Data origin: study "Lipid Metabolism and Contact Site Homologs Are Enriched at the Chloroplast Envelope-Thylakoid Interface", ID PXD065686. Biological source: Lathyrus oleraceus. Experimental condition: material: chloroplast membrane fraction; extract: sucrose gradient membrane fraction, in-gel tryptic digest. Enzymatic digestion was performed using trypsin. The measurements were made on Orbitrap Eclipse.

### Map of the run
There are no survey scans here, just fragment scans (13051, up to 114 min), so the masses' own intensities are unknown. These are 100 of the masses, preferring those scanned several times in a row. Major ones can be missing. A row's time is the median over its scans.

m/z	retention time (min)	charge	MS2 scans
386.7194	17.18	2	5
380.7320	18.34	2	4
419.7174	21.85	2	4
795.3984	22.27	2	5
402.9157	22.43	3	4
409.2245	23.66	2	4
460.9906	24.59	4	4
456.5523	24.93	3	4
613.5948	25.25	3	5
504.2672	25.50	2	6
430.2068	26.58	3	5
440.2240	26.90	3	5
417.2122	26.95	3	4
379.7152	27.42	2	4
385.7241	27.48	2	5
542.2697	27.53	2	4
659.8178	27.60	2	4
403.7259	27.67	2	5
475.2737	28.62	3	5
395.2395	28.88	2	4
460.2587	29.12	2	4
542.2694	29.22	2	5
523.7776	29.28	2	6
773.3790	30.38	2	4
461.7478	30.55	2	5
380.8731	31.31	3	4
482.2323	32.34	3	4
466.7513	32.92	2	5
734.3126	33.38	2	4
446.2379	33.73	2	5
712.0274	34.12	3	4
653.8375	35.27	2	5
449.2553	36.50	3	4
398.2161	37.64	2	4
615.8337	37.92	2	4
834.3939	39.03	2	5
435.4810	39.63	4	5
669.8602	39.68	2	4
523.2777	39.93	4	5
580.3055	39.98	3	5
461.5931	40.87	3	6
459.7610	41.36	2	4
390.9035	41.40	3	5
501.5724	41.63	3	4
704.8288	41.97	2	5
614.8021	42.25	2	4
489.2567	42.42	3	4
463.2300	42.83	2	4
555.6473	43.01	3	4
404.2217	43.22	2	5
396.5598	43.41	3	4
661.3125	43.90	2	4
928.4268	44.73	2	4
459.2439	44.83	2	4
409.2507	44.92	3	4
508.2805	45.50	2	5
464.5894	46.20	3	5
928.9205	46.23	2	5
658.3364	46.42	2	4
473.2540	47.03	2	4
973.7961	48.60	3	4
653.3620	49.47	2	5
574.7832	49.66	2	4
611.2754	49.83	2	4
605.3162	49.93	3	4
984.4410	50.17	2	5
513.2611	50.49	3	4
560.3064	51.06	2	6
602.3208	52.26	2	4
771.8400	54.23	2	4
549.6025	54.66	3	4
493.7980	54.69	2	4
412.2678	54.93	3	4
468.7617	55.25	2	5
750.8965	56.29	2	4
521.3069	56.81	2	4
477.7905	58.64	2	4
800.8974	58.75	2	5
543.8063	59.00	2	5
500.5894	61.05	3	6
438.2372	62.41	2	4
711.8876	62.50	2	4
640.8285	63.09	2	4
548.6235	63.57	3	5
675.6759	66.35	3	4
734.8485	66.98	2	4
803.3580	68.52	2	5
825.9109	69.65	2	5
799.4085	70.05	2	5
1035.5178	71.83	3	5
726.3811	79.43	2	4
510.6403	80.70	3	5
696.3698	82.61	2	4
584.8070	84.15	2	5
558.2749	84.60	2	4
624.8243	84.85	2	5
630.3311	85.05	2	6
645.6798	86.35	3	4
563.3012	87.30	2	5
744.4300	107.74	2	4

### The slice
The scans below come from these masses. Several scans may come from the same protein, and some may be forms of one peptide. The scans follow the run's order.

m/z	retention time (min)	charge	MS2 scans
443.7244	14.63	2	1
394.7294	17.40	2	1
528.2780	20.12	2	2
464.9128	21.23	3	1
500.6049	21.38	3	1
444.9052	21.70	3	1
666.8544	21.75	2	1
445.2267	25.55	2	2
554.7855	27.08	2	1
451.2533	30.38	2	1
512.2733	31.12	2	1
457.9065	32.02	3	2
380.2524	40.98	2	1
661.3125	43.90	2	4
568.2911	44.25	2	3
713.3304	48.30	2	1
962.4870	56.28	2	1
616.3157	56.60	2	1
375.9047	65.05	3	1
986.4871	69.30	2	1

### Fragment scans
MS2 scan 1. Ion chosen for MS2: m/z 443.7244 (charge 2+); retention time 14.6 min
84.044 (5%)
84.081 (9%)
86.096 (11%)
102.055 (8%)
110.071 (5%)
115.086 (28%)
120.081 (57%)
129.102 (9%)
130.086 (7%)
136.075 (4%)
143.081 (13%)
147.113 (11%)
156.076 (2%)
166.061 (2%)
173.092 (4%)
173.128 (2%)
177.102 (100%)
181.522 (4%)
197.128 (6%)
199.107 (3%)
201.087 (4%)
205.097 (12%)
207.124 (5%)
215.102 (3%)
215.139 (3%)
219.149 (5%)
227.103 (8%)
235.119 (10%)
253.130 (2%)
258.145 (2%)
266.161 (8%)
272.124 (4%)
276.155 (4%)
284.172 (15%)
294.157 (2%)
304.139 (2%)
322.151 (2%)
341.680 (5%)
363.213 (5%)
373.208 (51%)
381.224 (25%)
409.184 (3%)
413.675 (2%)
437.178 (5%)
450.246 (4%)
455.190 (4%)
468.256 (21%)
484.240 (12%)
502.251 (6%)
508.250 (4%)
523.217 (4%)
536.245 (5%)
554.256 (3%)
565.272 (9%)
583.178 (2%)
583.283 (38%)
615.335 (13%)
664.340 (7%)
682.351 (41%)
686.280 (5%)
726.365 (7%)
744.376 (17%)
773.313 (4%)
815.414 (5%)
Peak identities: 147.113 (y1) | 284.172 (y2) | 381.224 (y3) | 468.256 (y4) | 583.283 (y5) | 682.351 (y6) | 341.680 (y6²⁺) | 205.097 (b2) | 129.102 (y1-H2O) | 130.086 (y1-NH3) | 266.161 (y2-H2O) | 363.213 (y3-H2O) | 450.246 (y4-H2O) | 565.272 (y5-H2O) | 664.340 (y6-H2O) | 177.102 (a2) | 207.124 (internal-PH-CO) | 215.102 (internal-VD) | 235.119 (internal-PH) | 304.139 (internal-SPH-H2O) | 322.151 (internal-SPH) | 437.178 (internal-DSPH) | 84.081 (imm K-NH3) | 110.071 (imm H) | 120.081 (imm F)
Match: GFVDSPHK
Certainty: confident, 99%
Protein: RRM domain-containing protein (KIW84_036254, A0A9D5B1Y1)

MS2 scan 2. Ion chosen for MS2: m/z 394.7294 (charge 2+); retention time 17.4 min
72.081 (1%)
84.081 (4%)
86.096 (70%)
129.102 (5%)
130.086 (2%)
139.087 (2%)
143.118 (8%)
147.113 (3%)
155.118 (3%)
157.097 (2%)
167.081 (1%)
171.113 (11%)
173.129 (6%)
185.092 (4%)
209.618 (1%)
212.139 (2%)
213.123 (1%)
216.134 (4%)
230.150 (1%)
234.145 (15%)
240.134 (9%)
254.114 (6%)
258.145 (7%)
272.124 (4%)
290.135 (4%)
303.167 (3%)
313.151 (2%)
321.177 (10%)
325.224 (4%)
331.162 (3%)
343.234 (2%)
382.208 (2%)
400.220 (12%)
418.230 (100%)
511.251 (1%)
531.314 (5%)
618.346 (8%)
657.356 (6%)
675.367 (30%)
Peak identities: 147.113 (y1) | 234.145 (y2) | 321.177 (y3) | 418.230 (y4) | 209.618 (y4²⁺) | 531.314 (y5) | 618.346 (y6) | 675.367 (y7) | 171.113 (b2) | 258.145 (b3) | 129.102 (y1-H2O) | 130.086 (y1-NH3) | 216.134 (y2-H2O) | 303.167 (y3-H2O) | 400.220 (y4-H2O) | 657.356 (y7-H2O) | 240.134 (b3-H2O) | 143.118 (a2) | 230.150 (a3) | 157.097 (internal-PS-CO) | 167.081 (internal-PS-H2O) | 185.092 (internal-PS) | 254.114 (internal-PSS-H2O) | 272.124 (internal-PSS) | 84.081 (imm K-NH3) | 86.096 (imm L/I)
Match: LGSIPSSK
Certainty: confident, 99%
Protein: Myelin-associated oligodendrocyte basic protein (KIW84_030383, A0A9D5ATV1)

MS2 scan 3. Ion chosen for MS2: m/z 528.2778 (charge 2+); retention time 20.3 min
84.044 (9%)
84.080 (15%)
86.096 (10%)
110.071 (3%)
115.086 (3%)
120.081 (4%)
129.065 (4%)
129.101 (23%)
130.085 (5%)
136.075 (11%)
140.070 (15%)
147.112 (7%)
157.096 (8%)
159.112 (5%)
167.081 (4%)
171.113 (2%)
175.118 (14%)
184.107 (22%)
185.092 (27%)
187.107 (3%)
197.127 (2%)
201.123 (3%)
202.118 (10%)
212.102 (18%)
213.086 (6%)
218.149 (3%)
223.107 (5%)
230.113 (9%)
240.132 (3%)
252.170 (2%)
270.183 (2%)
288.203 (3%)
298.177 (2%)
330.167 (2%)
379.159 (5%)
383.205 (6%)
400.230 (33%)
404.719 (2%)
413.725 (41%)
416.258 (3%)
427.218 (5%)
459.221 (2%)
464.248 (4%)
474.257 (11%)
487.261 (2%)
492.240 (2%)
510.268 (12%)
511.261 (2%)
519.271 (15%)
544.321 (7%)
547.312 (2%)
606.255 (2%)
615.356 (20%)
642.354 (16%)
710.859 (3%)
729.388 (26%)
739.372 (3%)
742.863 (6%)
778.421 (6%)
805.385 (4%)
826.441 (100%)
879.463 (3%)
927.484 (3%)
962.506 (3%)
Peak identities: 175.118 (y1) | 400.230 (y3) | 642.354 (y5) | 729.388 (y6) | 826.441 (y7) | 413.725 (y7²⁺) | 927.484 (y8) | 464.248 (y8²⁺) | 230.113 (b2) | 383.205 (y3-NH3) | 511.261 (y4-H2O) | 404.719 (y7-H2O²⁺) | 212.102 (b2-H2O) | 213.086 (b2-NH3) | 202.118 (a2) | 519.271 (p-H2O²⁺) | 157.096 (internal-PS-CO) | 167.081 (internal-PS-H2O) | 185.092 (internal-PS) | 201.123 (internal-SI) | 298.177 (internal-PSI) | 330.167 (internal-SIE) | 427.218 (internal-PSIE) | 84.044 (imm E-H2O) | 86.096 (imm L/I)
Match: QTPSIEPQR
Certainty: confident, 99%
Protein: Magnesium transporter (KIW84_057140, A0A9D4X523)
Likely also present: VSNKEM[Oxidation]TYAQQLR, 3+, precursor 528.60. Ions: 187.107 (b2) | 288.203 (y2) | 416.258 (y3) | 544.321 (y4) | 615.356 (y5) | 778.421 (y6) | 879.463 (y7)

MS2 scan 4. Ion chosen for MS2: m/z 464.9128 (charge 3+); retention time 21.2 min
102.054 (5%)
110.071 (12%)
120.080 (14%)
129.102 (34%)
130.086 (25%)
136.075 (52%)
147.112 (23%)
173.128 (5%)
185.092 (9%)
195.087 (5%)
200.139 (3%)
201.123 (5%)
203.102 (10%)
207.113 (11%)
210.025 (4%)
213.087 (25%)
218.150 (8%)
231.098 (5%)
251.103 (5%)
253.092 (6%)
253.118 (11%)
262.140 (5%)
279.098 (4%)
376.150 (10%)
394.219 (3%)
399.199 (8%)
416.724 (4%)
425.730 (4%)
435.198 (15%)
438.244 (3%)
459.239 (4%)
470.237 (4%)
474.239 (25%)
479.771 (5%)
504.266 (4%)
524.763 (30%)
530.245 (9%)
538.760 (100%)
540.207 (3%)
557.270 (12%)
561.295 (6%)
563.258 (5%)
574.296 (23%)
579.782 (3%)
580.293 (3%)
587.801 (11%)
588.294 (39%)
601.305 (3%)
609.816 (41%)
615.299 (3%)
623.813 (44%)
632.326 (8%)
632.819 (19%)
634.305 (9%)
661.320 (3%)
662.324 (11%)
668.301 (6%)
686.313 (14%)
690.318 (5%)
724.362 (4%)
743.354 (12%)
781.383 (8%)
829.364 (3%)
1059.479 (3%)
Peak identities: 147.112 (y1) | 218.150 (y2) | 479.771 (y8²⁺) | 435.198 (b3) | 563.258 (b4) | 416.724 (b6²⁺) | 474.239 (b7²⁺) | 538.760 (b8²⁺) | 588.294 (b9²⁺) | 623.813 (b10²⁺) | 129.102 (y1-H2O) | 130.086 (y1-NH3) | 200.139 (y2-H2O) | 201.123 (y2-NH3) | 609.816 (y10-H2O²⁺) | 1059.479 (b8-NH3) | 530.245 (b8-NH3²⁺) | 579.782 (b9-NH3²⁺) | 615.299 (b10-NH3²⁺) | 459.239 (p-NH3³⁺) | 251.103 (internal-YD-CO) | 279.098 (internal-YD) | 102.054 (imm E) | 136.075 (imm Y)
Match: RYDQLRDEVAK
Certainty: confident, 99%
Protein: AtTam37 zinc finger domain-containing protein (KIW84_056790, A0A9D4WZA6)
Likely also present: YAGHKPSIDSIESAHDK, 4+, precursor 464.48. Ions: 262.140 (y2) | 399.199 (y3) | 470.237 (y4) | 557.270 (y5) | 686.313 (y6)

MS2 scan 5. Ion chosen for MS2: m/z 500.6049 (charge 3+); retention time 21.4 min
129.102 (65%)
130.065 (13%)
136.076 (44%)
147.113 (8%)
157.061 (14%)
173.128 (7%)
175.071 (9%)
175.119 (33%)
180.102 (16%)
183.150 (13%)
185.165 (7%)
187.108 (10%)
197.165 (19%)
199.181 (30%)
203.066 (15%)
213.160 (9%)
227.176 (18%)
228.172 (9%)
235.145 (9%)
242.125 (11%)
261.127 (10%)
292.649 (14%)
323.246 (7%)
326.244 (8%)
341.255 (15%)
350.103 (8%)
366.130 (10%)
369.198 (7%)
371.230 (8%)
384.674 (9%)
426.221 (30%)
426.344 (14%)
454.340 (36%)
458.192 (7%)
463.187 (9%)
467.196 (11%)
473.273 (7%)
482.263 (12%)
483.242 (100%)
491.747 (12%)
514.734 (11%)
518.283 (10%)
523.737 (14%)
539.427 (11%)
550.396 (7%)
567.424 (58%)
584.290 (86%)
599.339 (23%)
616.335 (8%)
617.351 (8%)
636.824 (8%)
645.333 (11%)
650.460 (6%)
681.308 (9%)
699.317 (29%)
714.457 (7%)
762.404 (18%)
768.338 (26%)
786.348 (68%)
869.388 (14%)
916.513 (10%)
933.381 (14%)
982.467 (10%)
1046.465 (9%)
Peak identities: 175.119 (y1) | 369.198 (y3) | 426.221 (y4) | 483.242 (y5) | 242.125 (y5²⁺) | 584.290 (y6) | 292.649 (y6²⁺) | 699.317 (y7) | 786.348 (y8) | 933.381 (y9) | 467.196 (y9²⁺) | 1046.465 (y10) | 523.737 (y10²⁺) | 636.824 (y12²⁺) | 228.172 (b2) | 341.255 (b3) | 454.340 (b4) | 567.424 (b5) | 714.457 (b6) | 916.513 (b8) | 681.308 (y7-H2O) | 768.338 (y8-H2O) | 384.674 (y8-H2O²⁺) | 869.388 (y9-CH4SO) | 458.192 (y9-H2O²⁺) | 982.467 (y10-CH4SO) | 514.734 (y10-H2O²⁺) | 323.246 (b3-H2O) | 550.396 (b5-NH3) | 650.460 (b6-CH4SO) | 426.344 (a4) | 539.427 (a5) | 175.071 (internal-SD-CO) | 185.165 (internal-VL-CO) | 199.181 (internal-LI-CO) | 203.066 (internal-SD) | 213.160 (internal-VL) | 227.176 (internal-LI) | 261.127 (internal-LM[Oxidation]) | 326.244 (internal-VLI) | 350.103 (internal-M[Oxidation]SD) | 463.187 (internal-LM[Oxidation]SD)
Match: KVLILM[Oxidation]SDTGGGHR
Certainty: confident, 99%
Protein: monogalactosyldiacylglycerol synthase (KIW84_060695, A0A9D4W2X5)

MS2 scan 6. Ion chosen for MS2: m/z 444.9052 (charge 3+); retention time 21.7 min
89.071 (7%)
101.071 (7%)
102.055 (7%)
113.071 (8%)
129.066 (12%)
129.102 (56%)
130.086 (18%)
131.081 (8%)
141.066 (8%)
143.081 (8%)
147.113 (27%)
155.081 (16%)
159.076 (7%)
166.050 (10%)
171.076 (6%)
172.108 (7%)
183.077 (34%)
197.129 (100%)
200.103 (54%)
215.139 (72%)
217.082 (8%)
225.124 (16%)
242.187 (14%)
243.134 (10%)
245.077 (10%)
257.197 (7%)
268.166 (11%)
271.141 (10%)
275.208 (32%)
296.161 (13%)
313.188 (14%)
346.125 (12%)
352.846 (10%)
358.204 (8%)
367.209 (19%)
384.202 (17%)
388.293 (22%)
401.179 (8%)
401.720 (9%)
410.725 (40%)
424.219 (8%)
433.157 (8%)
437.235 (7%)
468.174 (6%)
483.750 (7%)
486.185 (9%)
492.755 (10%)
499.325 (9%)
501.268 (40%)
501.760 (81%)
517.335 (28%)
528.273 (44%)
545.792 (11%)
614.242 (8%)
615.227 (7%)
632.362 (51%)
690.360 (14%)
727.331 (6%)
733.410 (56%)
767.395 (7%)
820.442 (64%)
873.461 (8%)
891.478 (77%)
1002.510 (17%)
Peak identities: 147.113 (y1) | 275.208 (y2) | 388.293 (y3) | 517.335 (y4) | 632.362 (y5) | 733.410 (y6) | 367.209 (y6²⁺) | 820.442 (y7) | 410.725 (y7²⁺) | 891.478 (y8) | 545.792 (y10²⁺) | 243.134 (b2) | 129.102 (y1-H2O) | 130.086 (y1-NH3) | 257.197 (y2-H2O) | 499.325 (y4-H2O) | 358.204 (y6-H2O²⁺) | 401.720 (y7-H2O²⁺) | 873.461 (y8-H2O) | 437.235 (y8-H2O²⁺) | 1002.510 (y9-NH3) | 501.268 (y9-H2O²⁺) | 501.760 (y9-NH3²⁺) | 225.124 (b2-H2O) | 296.161 (b3-H2O) | 424.219 (b4-H2O) | 102.055 (a1) | 215.139 (a2) | 131.081 (internal-AS-CO) | 141.066 (internal-AS-H2O) | 159.076 (internal-AS) | 172.108 (internal-AQ-CO) | 200.103 (internal-AQ) | 217.082 (internal-TD) | 242.187 (internal-LK) | 245.077 (internal-DE) | 271.141 (internal-AQA) | 313.188 (internal-LAQ) | 346.125 (internal-TDE) | 433.157 (internal-STDE) | 101.071 (imm Q)
Match: ELAQASTDELKK
Certainty: confident, 99%
Protein: Protoporphyrinogen oxidase (KIW84_035326, A0A9D4Y5T2)

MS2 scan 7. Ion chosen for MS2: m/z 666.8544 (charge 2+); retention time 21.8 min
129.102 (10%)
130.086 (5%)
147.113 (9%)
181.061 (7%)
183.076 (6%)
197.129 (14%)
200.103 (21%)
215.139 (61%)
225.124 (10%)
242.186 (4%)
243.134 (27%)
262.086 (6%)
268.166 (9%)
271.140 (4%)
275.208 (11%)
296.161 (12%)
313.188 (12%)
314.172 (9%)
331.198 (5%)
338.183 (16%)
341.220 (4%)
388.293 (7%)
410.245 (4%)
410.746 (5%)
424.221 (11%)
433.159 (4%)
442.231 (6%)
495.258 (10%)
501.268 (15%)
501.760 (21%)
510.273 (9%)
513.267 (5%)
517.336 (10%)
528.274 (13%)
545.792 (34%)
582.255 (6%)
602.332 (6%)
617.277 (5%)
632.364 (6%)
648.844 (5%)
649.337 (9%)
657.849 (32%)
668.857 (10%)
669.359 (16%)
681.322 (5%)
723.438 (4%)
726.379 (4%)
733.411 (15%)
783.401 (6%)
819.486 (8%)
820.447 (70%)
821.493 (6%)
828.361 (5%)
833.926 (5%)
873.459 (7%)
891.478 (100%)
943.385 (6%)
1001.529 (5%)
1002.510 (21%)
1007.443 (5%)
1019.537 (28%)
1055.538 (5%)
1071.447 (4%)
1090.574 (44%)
Same neutral mass as scan 6, in a different charge state and at about the same time. Shared peaks include scan 6's y2, y3, y4, y5, y6, y7, y8 and y10²⁺.
Peak identities: 147.113 (y1) | 275.208 (y2) | 388.293 (y3) | 517.336 (y4) | 632.364 (y5) | 733.411 (y6) | 820.447 (y7) | 891.478 (y8) | 1019.537 (y9) | 510.273 (y9²⁺) | 1090.574 (y10) | 545.792 (y10²⁺) | 602.332 (y11²⁺) | 243.134 (b2) | 314.172 (b3) | 442.231 (b4) | 513.267 (b5) | 129.102 (y1-H2O) | 130.086 (y1-NH3) | 873.459 (y8-H2O) | 1001.529 (y9-H2O) | 1002.510 (y9-NH3) | 501.268 (y9-H2O²⁺) | 501.760 (y9-NH3²⁺) | 225.124 (b2-H2O) | 296.161 (b3-H2O) | 424.221 (b4-H2O) | 495.258 (b5-H2O) | 215.139 (a2) | 657.849 (p-H2O²⁺) | 200.103 (internal-AQ) | 242.186 (internal-LK) | 271.140 (internal-AQA) | 313.188 (internal-LAQ) | 433.159 (internal-STDE)
Match: ELAQASTDELKK
Certainty: confident, 99%
Protein: Protoporphyrinogen oxidase (KIW84_035326, A0A9D4Y5T2)

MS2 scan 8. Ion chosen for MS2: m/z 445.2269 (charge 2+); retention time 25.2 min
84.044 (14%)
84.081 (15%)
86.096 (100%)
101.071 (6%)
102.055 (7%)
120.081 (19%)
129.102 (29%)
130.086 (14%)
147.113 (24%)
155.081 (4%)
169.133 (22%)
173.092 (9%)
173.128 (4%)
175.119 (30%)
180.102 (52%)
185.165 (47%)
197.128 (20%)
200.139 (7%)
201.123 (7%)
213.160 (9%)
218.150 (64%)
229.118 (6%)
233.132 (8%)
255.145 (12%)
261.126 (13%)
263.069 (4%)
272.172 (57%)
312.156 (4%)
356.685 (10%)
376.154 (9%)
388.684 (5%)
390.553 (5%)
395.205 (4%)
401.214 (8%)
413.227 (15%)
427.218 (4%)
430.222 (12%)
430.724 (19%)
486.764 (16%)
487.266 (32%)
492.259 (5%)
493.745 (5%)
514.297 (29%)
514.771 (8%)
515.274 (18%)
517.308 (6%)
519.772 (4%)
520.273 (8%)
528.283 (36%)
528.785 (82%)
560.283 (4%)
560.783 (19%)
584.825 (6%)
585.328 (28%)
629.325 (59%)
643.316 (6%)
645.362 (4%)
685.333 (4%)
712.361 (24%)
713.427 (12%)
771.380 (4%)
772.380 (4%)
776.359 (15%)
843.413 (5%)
Peak identities: 175.119 (y1) | 272.172 (y2) | 401.214 (y3) | 514.297 (y4) | 629.325 (y5) | 776.359 (y6) | 388.684 (y6²⁺) | 261.126 (b2) | 376.154 (b3) | 255.145 (y2-NH3) | 712.361 (y6-CH4SO) | 356.685 (y6-CH4SO²⁺) | 197.128 (b2-CH4SO) | 312.156 (b3-CH4SO) | 233.132 (a2) | 413.227 (p-CH4SO²⁺) | 84.044 (imm E-H2O) | 86.096 (imm L/I) | 102.055 (imm E)
Match: LM[Oxidation]DLEPR
Certainty: confident, 99%
Protein: Magnesium transporter (KIW84_057140, A0A9D4X523)

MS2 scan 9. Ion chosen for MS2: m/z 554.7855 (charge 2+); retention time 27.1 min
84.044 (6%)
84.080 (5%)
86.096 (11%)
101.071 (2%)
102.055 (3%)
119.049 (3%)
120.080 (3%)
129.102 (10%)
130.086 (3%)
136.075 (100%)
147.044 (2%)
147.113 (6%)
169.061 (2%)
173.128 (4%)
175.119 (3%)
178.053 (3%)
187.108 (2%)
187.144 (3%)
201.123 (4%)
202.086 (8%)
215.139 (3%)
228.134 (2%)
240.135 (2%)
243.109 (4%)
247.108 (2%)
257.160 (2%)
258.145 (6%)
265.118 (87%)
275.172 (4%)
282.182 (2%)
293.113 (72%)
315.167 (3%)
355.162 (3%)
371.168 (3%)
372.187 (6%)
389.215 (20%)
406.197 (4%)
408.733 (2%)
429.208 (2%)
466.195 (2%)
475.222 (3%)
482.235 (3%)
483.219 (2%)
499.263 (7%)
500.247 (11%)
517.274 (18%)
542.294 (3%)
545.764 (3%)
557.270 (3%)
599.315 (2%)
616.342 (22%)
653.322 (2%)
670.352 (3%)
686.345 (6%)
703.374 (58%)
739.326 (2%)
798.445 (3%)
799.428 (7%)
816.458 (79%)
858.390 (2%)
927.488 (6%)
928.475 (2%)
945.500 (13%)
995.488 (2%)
Peak identities: 147.113 (y1) | 275.172 (y2) | 389.215 (y3) | 517.274 (y4) | 616.342 (y5) | 703.374 (y6) | 816.458 (y7) | 408.733 (y7²⁺) | 945.500 (y8) | 293.113 (b2) | 406.197 (b3) | 129.102 (y1-H2O) | 130.086 (y1-NH3) | 257.160 (y2-H2O) | 258.145 (y2-NH3) | 372.187 (y3-NH3) | 499.263 (y4-H2O) | 500.247 (y4-NH3) | 599.315 (y5-NH3) | 686.345 (y6-NH3) | 798.445 (y7-H2O) | 799.428 (y7-NH3) | 927.488 (y8-H2O) | 928.475 (y8-NH3) | 475.222 (b4-H2O) | 265.118 (a2) | 173.128 (internal-LS-CO) | 187.108 (internal-SV) | 201.123 (internal-LS) | 228.134 (internal-VQ) | 243.109 (internal-QN) | 315.167 (internal-SVQ) | 371.168 (internal-QNQ) | 429.208 (internal-SVQN) | 84.044 (imm E-H2O) | 84.080 (imm K-NH3) | 86.096 (imm L/I) | 101.071 (imm Q) | 102.055 (imm E) | 136.075 (imm Y)
Match: YELSVQNQK
Certainty: confident, 99%
Protein: K(+) efflux antiporter 3 (KIW84_072687, A0A9D4VLY1)

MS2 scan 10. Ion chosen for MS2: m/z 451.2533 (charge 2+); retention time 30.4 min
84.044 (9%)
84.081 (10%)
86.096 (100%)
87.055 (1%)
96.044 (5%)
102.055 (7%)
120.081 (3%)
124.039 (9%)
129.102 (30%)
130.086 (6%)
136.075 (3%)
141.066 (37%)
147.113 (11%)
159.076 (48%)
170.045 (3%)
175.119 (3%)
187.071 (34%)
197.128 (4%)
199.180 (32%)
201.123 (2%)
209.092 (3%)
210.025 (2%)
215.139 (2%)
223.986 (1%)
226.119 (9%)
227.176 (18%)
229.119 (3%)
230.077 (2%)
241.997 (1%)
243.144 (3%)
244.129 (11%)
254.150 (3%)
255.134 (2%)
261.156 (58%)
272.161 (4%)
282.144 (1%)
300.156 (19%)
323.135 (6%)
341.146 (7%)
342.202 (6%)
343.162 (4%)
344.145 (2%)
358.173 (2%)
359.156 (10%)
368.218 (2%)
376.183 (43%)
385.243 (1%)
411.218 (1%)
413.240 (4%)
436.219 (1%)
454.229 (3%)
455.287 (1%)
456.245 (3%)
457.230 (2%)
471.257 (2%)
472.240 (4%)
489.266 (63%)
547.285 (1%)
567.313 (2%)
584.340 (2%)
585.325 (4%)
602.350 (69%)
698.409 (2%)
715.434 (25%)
Peak identities: 147.113 (y1) | 261.156 (y2) | 376.183 (y3) | 489.266 (y4) | 602.350 (y5) | 715.434 (y6) | 187.071 (b2) | 300.156 (b3) | 413.240 (b4) | 129.102 (y1-H2O) | 130.086 (y1-NH3) | 243.144 (y2-H2O) | 244.129 (y2-NH3) | 358.173 (y3-H2O) | 359.156 (y3-NH3) | 471.257 (y4-H2O) | 472.240 (y4-NH3) | 584.340 (y5-H2O) | 585.325 (y5-NH3) | 698.409 (y6-NH3) | 282.144 (b3-H2O) | 159.076 (a2) | 272.161 (a3) | 385.243 (a4) | 199.180 (internal-IL-CO) | 201.123 (internal-ID-CO) | 227.176 (internal-IL) | 229.119 (internal-ID) | 230.077 (internal-DN) | 342.202 (internal-LID) | 343.162 (internal-IDN) | 455.287 (internal-ILID) | 456.245 (internal-LIDN) | 84.044 (imm E-H2O) | 84.081 (imm K-NH3) | 86.096 (imm L/I) | 87.055 (imm N) | 102.055 (imm E)
Match: GEILIDNK
Certainty: confident, 99%
Protein: NTF2-like domain-containing protein (KIW84_064664, A0A9D4WEY6)

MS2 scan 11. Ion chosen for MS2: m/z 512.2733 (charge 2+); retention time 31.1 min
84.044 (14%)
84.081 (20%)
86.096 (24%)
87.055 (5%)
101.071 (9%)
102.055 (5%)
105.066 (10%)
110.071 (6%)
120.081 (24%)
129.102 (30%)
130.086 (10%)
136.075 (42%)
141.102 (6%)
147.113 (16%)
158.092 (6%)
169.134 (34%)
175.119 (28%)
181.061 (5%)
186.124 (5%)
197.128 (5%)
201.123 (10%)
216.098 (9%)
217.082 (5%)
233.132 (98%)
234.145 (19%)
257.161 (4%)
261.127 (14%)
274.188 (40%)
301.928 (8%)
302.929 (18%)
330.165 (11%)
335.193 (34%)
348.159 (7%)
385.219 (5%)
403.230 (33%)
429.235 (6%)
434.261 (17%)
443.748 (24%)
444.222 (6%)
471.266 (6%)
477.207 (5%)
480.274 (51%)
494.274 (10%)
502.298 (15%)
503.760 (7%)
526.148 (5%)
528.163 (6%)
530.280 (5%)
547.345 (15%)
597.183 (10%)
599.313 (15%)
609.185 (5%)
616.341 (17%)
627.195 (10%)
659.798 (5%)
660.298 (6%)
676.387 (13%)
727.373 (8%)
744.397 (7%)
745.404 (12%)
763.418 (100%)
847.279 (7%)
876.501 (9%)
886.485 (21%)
Peak identities: 147.113 (y1) | 234.145 (y2) | 335.193 (y3) | 434.261 (y4) | 547.345 (y5) | 676.387 (y6) | 763.418 (y7) | 876.501 (y8) | 261.127 (b2) | 348.159 (b3) | 129.102 (y1-H2O) | 130.086 (y1-NH3) | 745.404 (y7-H2O) | 197.128 (b2-CH4SO) | 233.132 (a2) | 480.274 (p-CH4SO²⁺) | 503.760 (p-NH3²⁺) | 330.165 (internal-ISE) | 429.235 (internal-SELV) | 84.044 (imm E-H2O) | 84.081 (imm K-NH3) | 86.096 (imm L/I) | 102.055 (imm E)
Match: M[Oxidation]ISELVTSK
Certainty: confident, 99%
Protein: CobW C-terminal domain-containing protein (KIW84_066388, A0A9D5A8J3)

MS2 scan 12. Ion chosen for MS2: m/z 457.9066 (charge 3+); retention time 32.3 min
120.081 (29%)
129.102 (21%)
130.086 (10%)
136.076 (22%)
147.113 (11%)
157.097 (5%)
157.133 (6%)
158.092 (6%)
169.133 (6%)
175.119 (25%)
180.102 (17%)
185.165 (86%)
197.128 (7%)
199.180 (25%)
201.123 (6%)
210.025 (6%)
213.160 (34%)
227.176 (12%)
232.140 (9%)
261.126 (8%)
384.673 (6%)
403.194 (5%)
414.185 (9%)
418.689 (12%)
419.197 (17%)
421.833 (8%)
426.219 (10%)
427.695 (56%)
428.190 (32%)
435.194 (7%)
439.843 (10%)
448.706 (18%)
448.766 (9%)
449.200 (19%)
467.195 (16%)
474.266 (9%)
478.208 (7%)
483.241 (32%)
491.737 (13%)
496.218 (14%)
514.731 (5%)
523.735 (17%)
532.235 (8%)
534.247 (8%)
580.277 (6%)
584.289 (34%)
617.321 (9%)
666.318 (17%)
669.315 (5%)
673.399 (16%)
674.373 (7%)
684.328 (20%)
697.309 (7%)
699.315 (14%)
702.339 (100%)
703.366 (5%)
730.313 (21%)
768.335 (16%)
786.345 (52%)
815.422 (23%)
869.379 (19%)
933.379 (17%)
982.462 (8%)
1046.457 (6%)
Against scan 5, this peptide measures about 128.09 Da lighter. The peaks in common include scan 5's y5, y6, y7, y8, y9, y9²⁺, y10 and y10²⁺. Shifted by that mass: that scan's b3 to 213.160 (b2 here).
Peak identities: 175.119 (y1) | 426.219 (y4) | 483.241 (y5) | 584.289 (y6) | 699.315 (y7) | 786.345 (y8) | 933.379 (y9) | 467.195 (y9²⁺) | 1046.457 (y10) | 523.735 (y10²⁺) | 580.277 (y11²⁺) | 213.160 (b2) | 673.399 (b6) | 158.092 (y1-NH3) | 768.335 (y8-H2O) | 384.673 (y8-H2O²⁺) | 869.379 (y9-CH4SO) | 435.194 (y9-CH4SO²⁺) | 982.462 (y10-CH4SO) | 491.737 (y10-CH4SO²⁺) | 514.731 (y10-H2O²⁺) | 185.165 (a2)
Match: VLILM[Oxidation]SDTGGGHR
Certainty: confident, 99%
Protein: monogalactosyldiacylglycerol synthase (KIW84_060695, A0A9D4W2X5)

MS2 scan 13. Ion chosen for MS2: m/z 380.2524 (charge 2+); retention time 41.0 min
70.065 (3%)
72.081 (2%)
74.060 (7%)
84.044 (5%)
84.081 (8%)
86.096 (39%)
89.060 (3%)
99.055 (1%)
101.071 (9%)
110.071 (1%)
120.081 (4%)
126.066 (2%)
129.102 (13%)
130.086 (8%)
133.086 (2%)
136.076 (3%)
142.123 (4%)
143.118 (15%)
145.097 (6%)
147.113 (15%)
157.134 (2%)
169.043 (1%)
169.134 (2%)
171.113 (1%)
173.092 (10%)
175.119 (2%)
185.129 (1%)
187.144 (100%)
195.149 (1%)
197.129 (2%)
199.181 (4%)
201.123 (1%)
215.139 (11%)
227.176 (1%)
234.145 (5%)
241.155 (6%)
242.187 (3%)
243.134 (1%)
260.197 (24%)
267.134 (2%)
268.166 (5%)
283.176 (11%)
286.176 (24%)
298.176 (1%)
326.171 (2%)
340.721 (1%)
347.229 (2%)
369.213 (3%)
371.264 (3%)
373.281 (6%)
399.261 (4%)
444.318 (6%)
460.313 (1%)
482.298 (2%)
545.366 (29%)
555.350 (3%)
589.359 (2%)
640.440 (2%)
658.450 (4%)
Peak identities: 147.113 (y1) | 260.197 (y2) | 373.281 (y3) | 444.318 (y4) | 545.366 (y5) | 658.450 (y6) | 215.139 (b2) | 129.102 (y1-H2O) | 130.086 (y1-NH3) | 242.187 (y2-H2O) | 640.440 (y6-H2O) | 197.129 (b2-H2O) | 298.176 (b3-H2O) | 369.213 (b4-H2O) | 482.298 (b5-H2O) | 74.060 (a1) | 187.144 (a2) | 145.097 (internal-TA-CO) | 157.134 (internal-AI-CO) | 173.092 (internal-TA) | 185.129 (internal-AI) | 199.181 (internal-II-CO) | 227.176 (internal-II) | 268.166 (internal-LTA-H2O) | 286.176 (internal-LTA) | 399.261 (internal-LTAI) | 84.081 (imm K-NH3) | 86.096 (imm L/I)
Match: TLTAIIK
Certainty: probable, 95%
Protein: a variant or close relative of Smr domain-containing protein (KIW84_042401, A0A9D4XCW5)

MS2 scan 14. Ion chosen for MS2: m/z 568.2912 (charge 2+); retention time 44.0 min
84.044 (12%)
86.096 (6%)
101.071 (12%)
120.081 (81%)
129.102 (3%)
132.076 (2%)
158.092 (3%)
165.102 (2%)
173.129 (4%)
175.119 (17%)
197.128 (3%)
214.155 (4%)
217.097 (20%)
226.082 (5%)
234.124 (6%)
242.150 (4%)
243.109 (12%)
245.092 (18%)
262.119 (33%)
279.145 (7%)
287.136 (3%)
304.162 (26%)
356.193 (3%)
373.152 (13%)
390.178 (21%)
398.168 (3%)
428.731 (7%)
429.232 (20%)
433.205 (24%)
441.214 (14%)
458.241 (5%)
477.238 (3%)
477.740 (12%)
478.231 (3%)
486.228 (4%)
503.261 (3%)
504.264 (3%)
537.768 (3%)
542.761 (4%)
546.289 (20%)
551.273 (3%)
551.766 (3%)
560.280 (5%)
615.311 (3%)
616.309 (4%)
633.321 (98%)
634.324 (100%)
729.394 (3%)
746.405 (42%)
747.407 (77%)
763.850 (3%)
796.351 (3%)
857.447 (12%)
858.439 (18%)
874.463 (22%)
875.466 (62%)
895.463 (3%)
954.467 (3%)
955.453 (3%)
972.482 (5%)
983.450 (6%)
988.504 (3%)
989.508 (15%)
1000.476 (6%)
Peak identities: 175.119 (y1) | 304.162 (y2) | 433.205 (y3) | 546.289 (y4) | 633.321 (y5) | 746.405 (y6) | 874.463 (y7) | 988.504 (y8) | 262.119 (b2) | 390.178 (b3) | 503.261 (b4) | 158.092 (y1-NH3) | 287.136 (y2-NH3) | 615.311 (y5-H2O) | 428.731 (y7-H2O²⁺) | 245.092 (b2-NH3) | 373.152 (b3-NH3) | 234.124 (a2) | 214.155 (internal-QL-CO) | 242.150 (internal-QL) | 243.109 (internal-NQ) | 356.193 (internal-NQL) | 84.044 (imm E-H2O) | 86.096 (imm L/I) | 101.071 (imm Q) | 120.081 (imm F)
Match: FNQLSIEER
Certainty: confident, 99%
Protein: Myelin-associated oligodendrocyte basic protein (KIW84_030383, A0A9D5ATV1)

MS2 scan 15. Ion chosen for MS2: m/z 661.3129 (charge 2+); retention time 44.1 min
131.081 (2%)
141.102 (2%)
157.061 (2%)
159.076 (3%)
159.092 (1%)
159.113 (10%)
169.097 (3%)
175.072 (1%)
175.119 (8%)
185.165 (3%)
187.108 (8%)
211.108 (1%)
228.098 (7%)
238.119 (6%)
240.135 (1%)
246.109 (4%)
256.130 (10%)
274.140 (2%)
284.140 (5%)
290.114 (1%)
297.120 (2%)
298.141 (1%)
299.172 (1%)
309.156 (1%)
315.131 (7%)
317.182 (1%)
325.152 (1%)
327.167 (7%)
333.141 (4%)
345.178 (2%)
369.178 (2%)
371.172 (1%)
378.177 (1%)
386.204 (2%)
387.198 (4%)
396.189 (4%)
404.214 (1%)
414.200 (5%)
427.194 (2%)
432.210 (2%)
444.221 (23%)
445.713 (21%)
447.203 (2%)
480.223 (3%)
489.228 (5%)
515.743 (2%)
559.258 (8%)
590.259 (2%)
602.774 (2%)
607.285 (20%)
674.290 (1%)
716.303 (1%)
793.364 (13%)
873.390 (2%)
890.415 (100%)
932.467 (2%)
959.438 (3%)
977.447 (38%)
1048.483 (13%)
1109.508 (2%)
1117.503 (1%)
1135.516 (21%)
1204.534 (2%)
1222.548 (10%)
Peak identities: 175.119 (y1) | 387.198 (y3) | 444.221 (y4) | 607.285 (y5) | 793.364 (y6) | 890.415 (y7) | 445.713 (y7²⁺) | 977.447 (y8) | 489.228 (y8²⁺) | 1048.483 (y9) | 1135.516 (y10) | 1222.548 (y11) | 187.108 (b2) | 274.140 (b3) | 345.178 (b4) | 432.210 (b5) | 427.194 (y4-NH3) | 590.259 (y5-NH3) | 873.390 (y7-NH3) | 959.438 (y8-H2O) | 480.223 (y8-H2O²⁺) | 515.743 (y9-H2O²⁺) | 1117.503 (y10-H2O) | 559.258 (y10-H2O²⁺) | 1204.534 (y11-H2O) | 602.774 (y11-H2O²⁺) | 169.097 (b2-H2O) | 256.130 (b3-H2O) | 327.167 (b4-H2O) | 414.200 (b5-H2O) | 159.113 (a2) | 317.182 (a4) | 404.214 (a5) | 131.081 (internal-SA-CO) | 157.061 (internal-SS-H2O) | 159.076 (internal-SA) | 175.072 (internal-SS) | 228.098 (internal-SSA-H2O) | 246.109 (internal-SSA) | 284.140 (internal-PW) | 333.141 (internal-SSAS) | 371.172 (internal-SPW) | 447.203 (internal-PWY) | 716.303 (internal-PWYGPD) | 159.092 (imm W)
Match: VSSASPWYGPDR
Certainty: confident, 99%
Protein: a variant or close relative of Chlorophyll a-b binding protein AB80, chloroplastic (AB80, P07371)

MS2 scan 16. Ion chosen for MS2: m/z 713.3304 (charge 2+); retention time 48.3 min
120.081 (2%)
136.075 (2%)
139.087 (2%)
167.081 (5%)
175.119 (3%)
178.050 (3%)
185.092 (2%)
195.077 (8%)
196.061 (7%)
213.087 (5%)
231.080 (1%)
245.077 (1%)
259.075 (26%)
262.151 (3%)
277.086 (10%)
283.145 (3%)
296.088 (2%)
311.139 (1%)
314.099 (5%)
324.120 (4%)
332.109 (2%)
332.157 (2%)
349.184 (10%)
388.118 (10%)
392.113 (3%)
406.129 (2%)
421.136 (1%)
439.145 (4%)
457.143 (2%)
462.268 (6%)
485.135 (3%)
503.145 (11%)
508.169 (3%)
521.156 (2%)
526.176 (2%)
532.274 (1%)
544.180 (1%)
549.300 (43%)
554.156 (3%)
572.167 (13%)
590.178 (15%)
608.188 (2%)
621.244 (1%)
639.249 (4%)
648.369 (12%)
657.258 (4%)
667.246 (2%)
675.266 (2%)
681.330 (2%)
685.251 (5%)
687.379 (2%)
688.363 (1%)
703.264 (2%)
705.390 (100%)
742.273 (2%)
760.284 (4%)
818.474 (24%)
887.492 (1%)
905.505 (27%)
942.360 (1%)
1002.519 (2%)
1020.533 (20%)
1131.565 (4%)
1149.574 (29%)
Peak identities: 175.119 (y1) | 262.151 (y2) | 349.184 (y3) | 462.268 (y4) | 549.300 (y5) | 648.369 (y6) | 705.390 (y7) | 818.474 (y8) | 905.505 (y9) | 1020.533 (y10) | 1149.574 (y11) | 277.086 (b2) | 406.129 (b3) | 521.156 (b4) | 608.188 (b5) | 332.157 (y3-NH3) | 532.274 (y5-NH3) | 687.379 (y7-H2O) | 688.363 (y7-NH3) | 887.492 (y9-H2O) | 1002.519 (y10-H2O) | 1131.565 (y11-H2O) | 213.087 (b2-CH4SO) | 259.075 (b2-H2O) | 388.118 (b3-H2O) | 503.145 (b4-H2O) | 590.178 (b5-H2O) | 703.264 (b6-H2O) | 760.284 (b7-H2O) | 681.330 (p-CH4SO²⁺) | 245.077 (internal-ED) | 314.099 (internal-EDS-H2O) | 332.109 (internal-EDS) | 392.113 (internal-M[Oxidation]ED)
Match: EM[Oxidation]EDSIGVSLSSR
Certainty: confident, 99%
Protein: Magnesium transporter (KIW84_057140, A0A9D4X523)

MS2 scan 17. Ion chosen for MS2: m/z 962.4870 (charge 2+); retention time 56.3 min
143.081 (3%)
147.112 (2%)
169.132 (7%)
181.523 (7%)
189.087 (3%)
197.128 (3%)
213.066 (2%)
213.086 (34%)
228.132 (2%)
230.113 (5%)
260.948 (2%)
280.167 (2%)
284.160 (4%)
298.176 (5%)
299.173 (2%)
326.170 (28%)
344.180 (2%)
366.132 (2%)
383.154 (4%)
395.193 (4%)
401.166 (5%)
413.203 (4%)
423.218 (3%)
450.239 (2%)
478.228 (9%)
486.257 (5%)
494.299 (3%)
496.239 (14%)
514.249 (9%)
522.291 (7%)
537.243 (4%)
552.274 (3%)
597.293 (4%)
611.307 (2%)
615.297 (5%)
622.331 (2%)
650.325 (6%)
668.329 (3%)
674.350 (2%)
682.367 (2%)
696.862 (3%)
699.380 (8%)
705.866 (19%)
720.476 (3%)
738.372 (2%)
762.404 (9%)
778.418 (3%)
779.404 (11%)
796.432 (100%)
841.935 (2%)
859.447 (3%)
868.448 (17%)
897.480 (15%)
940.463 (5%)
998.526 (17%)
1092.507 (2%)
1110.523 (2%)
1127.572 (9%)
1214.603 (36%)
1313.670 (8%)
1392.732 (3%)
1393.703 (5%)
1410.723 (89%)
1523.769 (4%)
Peak identities: 147.112 (y1) | 699.380 (y6) | 796.432 (y7) | 897.480 (y8) | 998.526 (y9) | 1127.572 (y10) | 1214.603 (y11) | 1313.670 (y12) | 1410.723 (y13) | 705.866 (y13²⁺) | 762.404 (y14²⁺) | 868.448 (y16²⁺) | 189.087 (b2) | 401.166 (b4) | 514.249 (b5) | 611.307 (b6) | 1393.703 (y13-NH3) | 696.862 (y13-H2O²⁺) | 859.447 (y16-H2O²⁺) | 383.154 (b4-H2O) | 496.239 (b5-H2O) | 1110.523 (b11-H2O) | 486.257 (a5) | 169.132 (internal-PV-CO) | 197.128 (internal-PV) | 213.086 (internal-PD) | 284.160 (internal-PVS) | 326.170 (internal-PDL) | 413.203 (internal-PVSE) | 522.291 (internal-PDLPV) | 537.243 (internal-PPNNN) | 615.297 (internal-PVSETT) | 650.325 (internal-PPNNNI)
Match: STPDLPVSETTPPNNNIK
Certainty: confident, 99%
Protein: a variant or close relative of Smr domain-containing protein (KIW84_042401, A0A9D4XCW5)

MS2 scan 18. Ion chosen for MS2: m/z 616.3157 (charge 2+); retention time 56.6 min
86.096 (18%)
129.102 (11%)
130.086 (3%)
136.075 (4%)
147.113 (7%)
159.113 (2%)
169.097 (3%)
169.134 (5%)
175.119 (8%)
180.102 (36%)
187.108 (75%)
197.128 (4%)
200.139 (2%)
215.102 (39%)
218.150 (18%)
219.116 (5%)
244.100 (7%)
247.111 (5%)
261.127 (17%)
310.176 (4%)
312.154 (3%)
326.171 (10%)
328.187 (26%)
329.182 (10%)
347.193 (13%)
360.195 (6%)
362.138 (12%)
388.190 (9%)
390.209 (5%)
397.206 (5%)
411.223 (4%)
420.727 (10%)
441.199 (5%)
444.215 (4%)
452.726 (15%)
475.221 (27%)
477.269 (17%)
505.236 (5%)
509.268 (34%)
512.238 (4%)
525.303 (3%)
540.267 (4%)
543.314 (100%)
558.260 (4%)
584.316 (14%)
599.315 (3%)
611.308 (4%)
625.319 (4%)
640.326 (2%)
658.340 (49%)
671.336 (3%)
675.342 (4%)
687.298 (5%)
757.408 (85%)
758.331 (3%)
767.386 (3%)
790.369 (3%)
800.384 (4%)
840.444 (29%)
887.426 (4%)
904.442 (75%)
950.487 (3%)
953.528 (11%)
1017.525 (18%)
Peak identities: 147.113 (y1) | 218.150 (y2) | 347.193 (y3) | 543.314 (y5) | 658.340 (y6) | 757.408 (y7) | 904.442 (y8) | 452.726 (y8²⁺) | 1017.525 (y9) | 509.268 (y9²⁺) | 215.102 (b2) | 328.187 (b3) | 475.221 (b4) | 129.102 (y1-H2O) | 130.086 (y1-NH3) | 200.139 (y2-H2O) | 329.182 (y3-H2O) | 525.303 (y5-H2O) | 640.326 (y6-H2O) | 840.444 (y8-CH4SO) | 887.426 (y8-NH3) | 420.727 (y8-CH4SO²⁺) | 444.215 (y8-NH3²⁺) | 953.528 (y9-CH4SO) | 477.269 (y9-CH4SO²⁺) | 310.176 (b3-H2O) | 411.223 (b4-CH4SO) | 625.319 (b6-CH4SO) | 950.487 (b9-CH4SO) | 187.108 (a2) | 584.316 (p-CH4SO²⁺) | 169.134 (internal-PV-CO) | 197.128 (internal-PV) | 219.116 (internal-M[Oxidation]V-CO) | 247.111 (internal-M[Oxidation]V) | 261.127 (internal-IM[Oxidation]) | 312.154 (internal-VDP) | 326.171 (internal-PVE) | 360.195 (internal-VIM[Oxidation]) | 362.138 (internal-M[Oxidation]VD) | 397.206 (internal-PVEA) | 441.199 (internal-DPVE) | 86.096 (imm L/I)
Match: DVIM[Oxidation]VDPVEAK
Certainty: confident, 99%
Protein: Uncharacterized protein (KIW84_040359, A0A9D4X7B5)

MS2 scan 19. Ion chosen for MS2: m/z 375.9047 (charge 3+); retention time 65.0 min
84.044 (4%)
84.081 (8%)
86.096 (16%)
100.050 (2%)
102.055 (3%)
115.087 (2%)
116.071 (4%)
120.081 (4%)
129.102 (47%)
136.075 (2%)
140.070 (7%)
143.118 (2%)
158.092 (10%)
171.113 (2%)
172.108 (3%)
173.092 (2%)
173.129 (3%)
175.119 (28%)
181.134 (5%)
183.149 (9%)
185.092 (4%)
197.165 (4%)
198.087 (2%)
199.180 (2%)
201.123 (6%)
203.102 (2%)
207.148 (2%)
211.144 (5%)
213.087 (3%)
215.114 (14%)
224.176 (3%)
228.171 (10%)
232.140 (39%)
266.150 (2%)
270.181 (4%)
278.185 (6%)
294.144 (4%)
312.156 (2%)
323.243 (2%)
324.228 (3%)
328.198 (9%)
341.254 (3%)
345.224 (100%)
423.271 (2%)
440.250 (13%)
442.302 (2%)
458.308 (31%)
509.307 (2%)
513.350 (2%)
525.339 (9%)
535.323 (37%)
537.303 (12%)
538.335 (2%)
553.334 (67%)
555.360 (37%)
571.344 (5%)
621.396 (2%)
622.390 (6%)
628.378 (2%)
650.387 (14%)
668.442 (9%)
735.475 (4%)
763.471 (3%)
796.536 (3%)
Peak identities: 175.119 (y1) | 232.140 (y2) | 345.224 (y3) | 458.308 (y4) | 555.360 (y5) | 278.185 (y5²⁺) | 668.442 (y6) | 796.536 (y7) | 571.344 (b5) | 158.092 (y1-NH3) | 215.114 (y2-NH3) | 328.198 (y3-NH3) | 538.335 (y5-NH3) | 213.087 (b2-H2O) | 312.156 (b3-H2O) | 440.250 (b4-H2O) | 553.334 (b5-H2O) | 650.387 (b6-H2O) | 763.471 (b7-H2O) | 102.055 (a1) | 203.102 (a2) | 143.118 (internal-LG-CO) | 171.113 (internal-LG) | 173.129 (internal-TV-CO) | 183.149 (internal-LP-CO) | 201.123 (internal-TV) | 211.144 (internal-LP) | 228.171 (internal-VK) | 324.228 (internal-LPL) | 341.254 (internal-VKL) | 442.302 (internal-TVKL) | 84.044 (imm E-H2O) | 84.081 (imm K-NH3) | 86.096 (imm L/I)
Match: ETVKLPLLGR
Certainty: confident, 99%
Protein: NTF2-like domain-containing protein (KIW84_064664, A0A9D4WEY6)

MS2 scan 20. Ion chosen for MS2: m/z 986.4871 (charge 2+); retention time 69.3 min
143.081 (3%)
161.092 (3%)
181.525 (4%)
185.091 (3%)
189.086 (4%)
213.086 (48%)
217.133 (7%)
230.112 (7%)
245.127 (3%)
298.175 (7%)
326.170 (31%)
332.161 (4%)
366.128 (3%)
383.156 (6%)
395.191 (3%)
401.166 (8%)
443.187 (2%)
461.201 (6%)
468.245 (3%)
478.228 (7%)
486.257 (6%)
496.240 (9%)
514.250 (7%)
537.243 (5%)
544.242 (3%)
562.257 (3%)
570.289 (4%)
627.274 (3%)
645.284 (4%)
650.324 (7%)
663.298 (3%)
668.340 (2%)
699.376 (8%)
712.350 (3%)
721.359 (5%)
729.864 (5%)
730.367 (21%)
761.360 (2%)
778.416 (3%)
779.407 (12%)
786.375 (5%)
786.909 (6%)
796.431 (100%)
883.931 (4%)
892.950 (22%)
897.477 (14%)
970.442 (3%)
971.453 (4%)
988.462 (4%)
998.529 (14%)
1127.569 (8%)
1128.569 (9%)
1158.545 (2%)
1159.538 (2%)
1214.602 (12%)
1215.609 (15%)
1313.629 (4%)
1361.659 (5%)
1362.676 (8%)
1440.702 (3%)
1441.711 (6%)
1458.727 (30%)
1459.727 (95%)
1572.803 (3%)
Peak identities: 699.376 (y6) | 796.431 (y7) | 897.477 (y8) | 998.529 (y9) | 1127.569 (y10) | 1214.602 (y11) | 1361.659 (y12) | 1458.727 (y13) | 729.864 (y13²⁺) | 189.086 (b2) | 401.166 (b4) | 514.250 (b5) | 779.407 (y7-NH3) | 1440.702 (y13-H2O) | 883.931 (y16-NH3²⁺) | 383.156 (b4-H2O) | 496.240 (b5-H2O) | 161.092 (a2) | 486.257 (a5) | 185.091 (internal-PD-CO) | 213.086 (internal-PD) | 217.133 (internal-PF-CO) | 245.127 (internal-PF) | 326.170 (internal-PDL) | 332.161 (internal-PFS) | 461.201 (internal-PFSE) | 537.243 (internal-PPNNN) | 570.289 (internal-PDLPF) | 650.324 (internal-PPNNNI) | 663.298 (internal-PFSETT) | 1128.569 (y10 iso1) | 1215.609 (y11 iso1)
Match: STPDLPFSETTPPNNNIK
Certainty: confident, 99%
Protein: Smr domain-containing protein (KIW84_042401, A0A9D4XCW5)

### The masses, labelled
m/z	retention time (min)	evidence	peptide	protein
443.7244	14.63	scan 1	GFVDSPHK	RRM domain-containing protein (A0A9D5B1Y1)
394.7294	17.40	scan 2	LGSIPSSK	Myelin-associated oligodendrocyte basic protein (A0A9D5ATV1)
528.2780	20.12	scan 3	QTPSIEPQR	Magnesium transporter (A0A9D4X523)
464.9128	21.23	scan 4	RYDQLRDEVAK	AtTam37 zinc finger domain-containing protein (A0A9D4WZA6)
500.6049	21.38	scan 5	KVLILM[Oxidation]SDTGGGHR	monogalactosyldiacylglycerol synthase (A0A9D4W2X5)
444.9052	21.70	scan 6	ELAQASTDELKK	Protoporphyrinogen oxidase (A0A9D4Y5T2)
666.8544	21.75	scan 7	ELAQASTDELKK	Protoporphyrinogen oxidase (A0A9D4Y5T2)
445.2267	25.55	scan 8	LM[Oxidation]DLEPR	Magnesium transporter (A0A9D4X523)
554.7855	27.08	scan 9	YELSVQNQK	K(+) efflux antiporter 3 (A0A9D4VLY1)
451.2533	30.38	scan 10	GEILIDNK	NTF2-like domain-containing protein (A0A9D4WEY6)
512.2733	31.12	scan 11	M[Oxidation]ISELVTSK	CobW C-terminal domain-containing protein (A0A9D5A8J3)
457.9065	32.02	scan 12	VLILM[Oxidation]SDTGGGHR	monogalactosyldiacylglycerol synthase (A0A9D4W2X5)
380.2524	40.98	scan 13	TLTAIIK	a variant or close relative of Smr domain-containing protein (A0A9D4XCW5)
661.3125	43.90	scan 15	VSSASPWYGPDR	a variant or close relative of AB80
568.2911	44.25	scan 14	FNQLSIEER	Myelin-associated oligodendrocyte basic protein (A0A9D5ATV1)
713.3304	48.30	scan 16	EM[Oxidation]EDSIGVSLSSR	Magnesium transporter (A0A9D4X523)
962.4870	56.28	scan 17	STPDLPVSETTPPNNNIK	a variant or close relative of Smr domain-containing protein (A0A9D4XCW5)
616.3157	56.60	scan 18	DVIM[Oxidation]VDPVEAK	Uncharacterized protein (A0A9D4X7B5)
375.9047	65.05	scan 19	ETVKLPLLGR	NTF2-like domain-containing protein (A0A9D4WEY6)
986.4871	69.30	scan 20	STPDLPFSETTPPNNNIK	Smr domain-containing protein (A0A9D4XCW5)

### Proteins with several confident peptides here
- Scans 2 and 14: 2 peptides of Myelin-associated oligodendrocyte basic protein (KIW84_030383, A0A9D5ATV1). These scans cover residues 272-280 and 342-349 of its 381 residues.
- Scans 3, 8 and 16: 3 peptides of Magnesium transporter (KIW84_057140, A0A9D4X523). These scans cover residues 97-105, 249-255 and 370-382 of its 453 residues.
- Scans 5 and 12: 2 peptides of monogalactosyldiacylglycerol synthase (KIW84_060695, A0A9D4W2X5). These scans cover residues 145-158 of its 533 residues.
- Scans 10 and 19: 2 peptides of NTF2-like domain-containing protein (KIW84_064664, A0A9D4WEY6). These scans cover residues 121-128 and 169-178 of its 203 residues.
- Scans 13, 17 and 20: 3 peptides of Smr domain-containing protein (KIW84_042401, A0A9D4XCW5) or of its close relatives.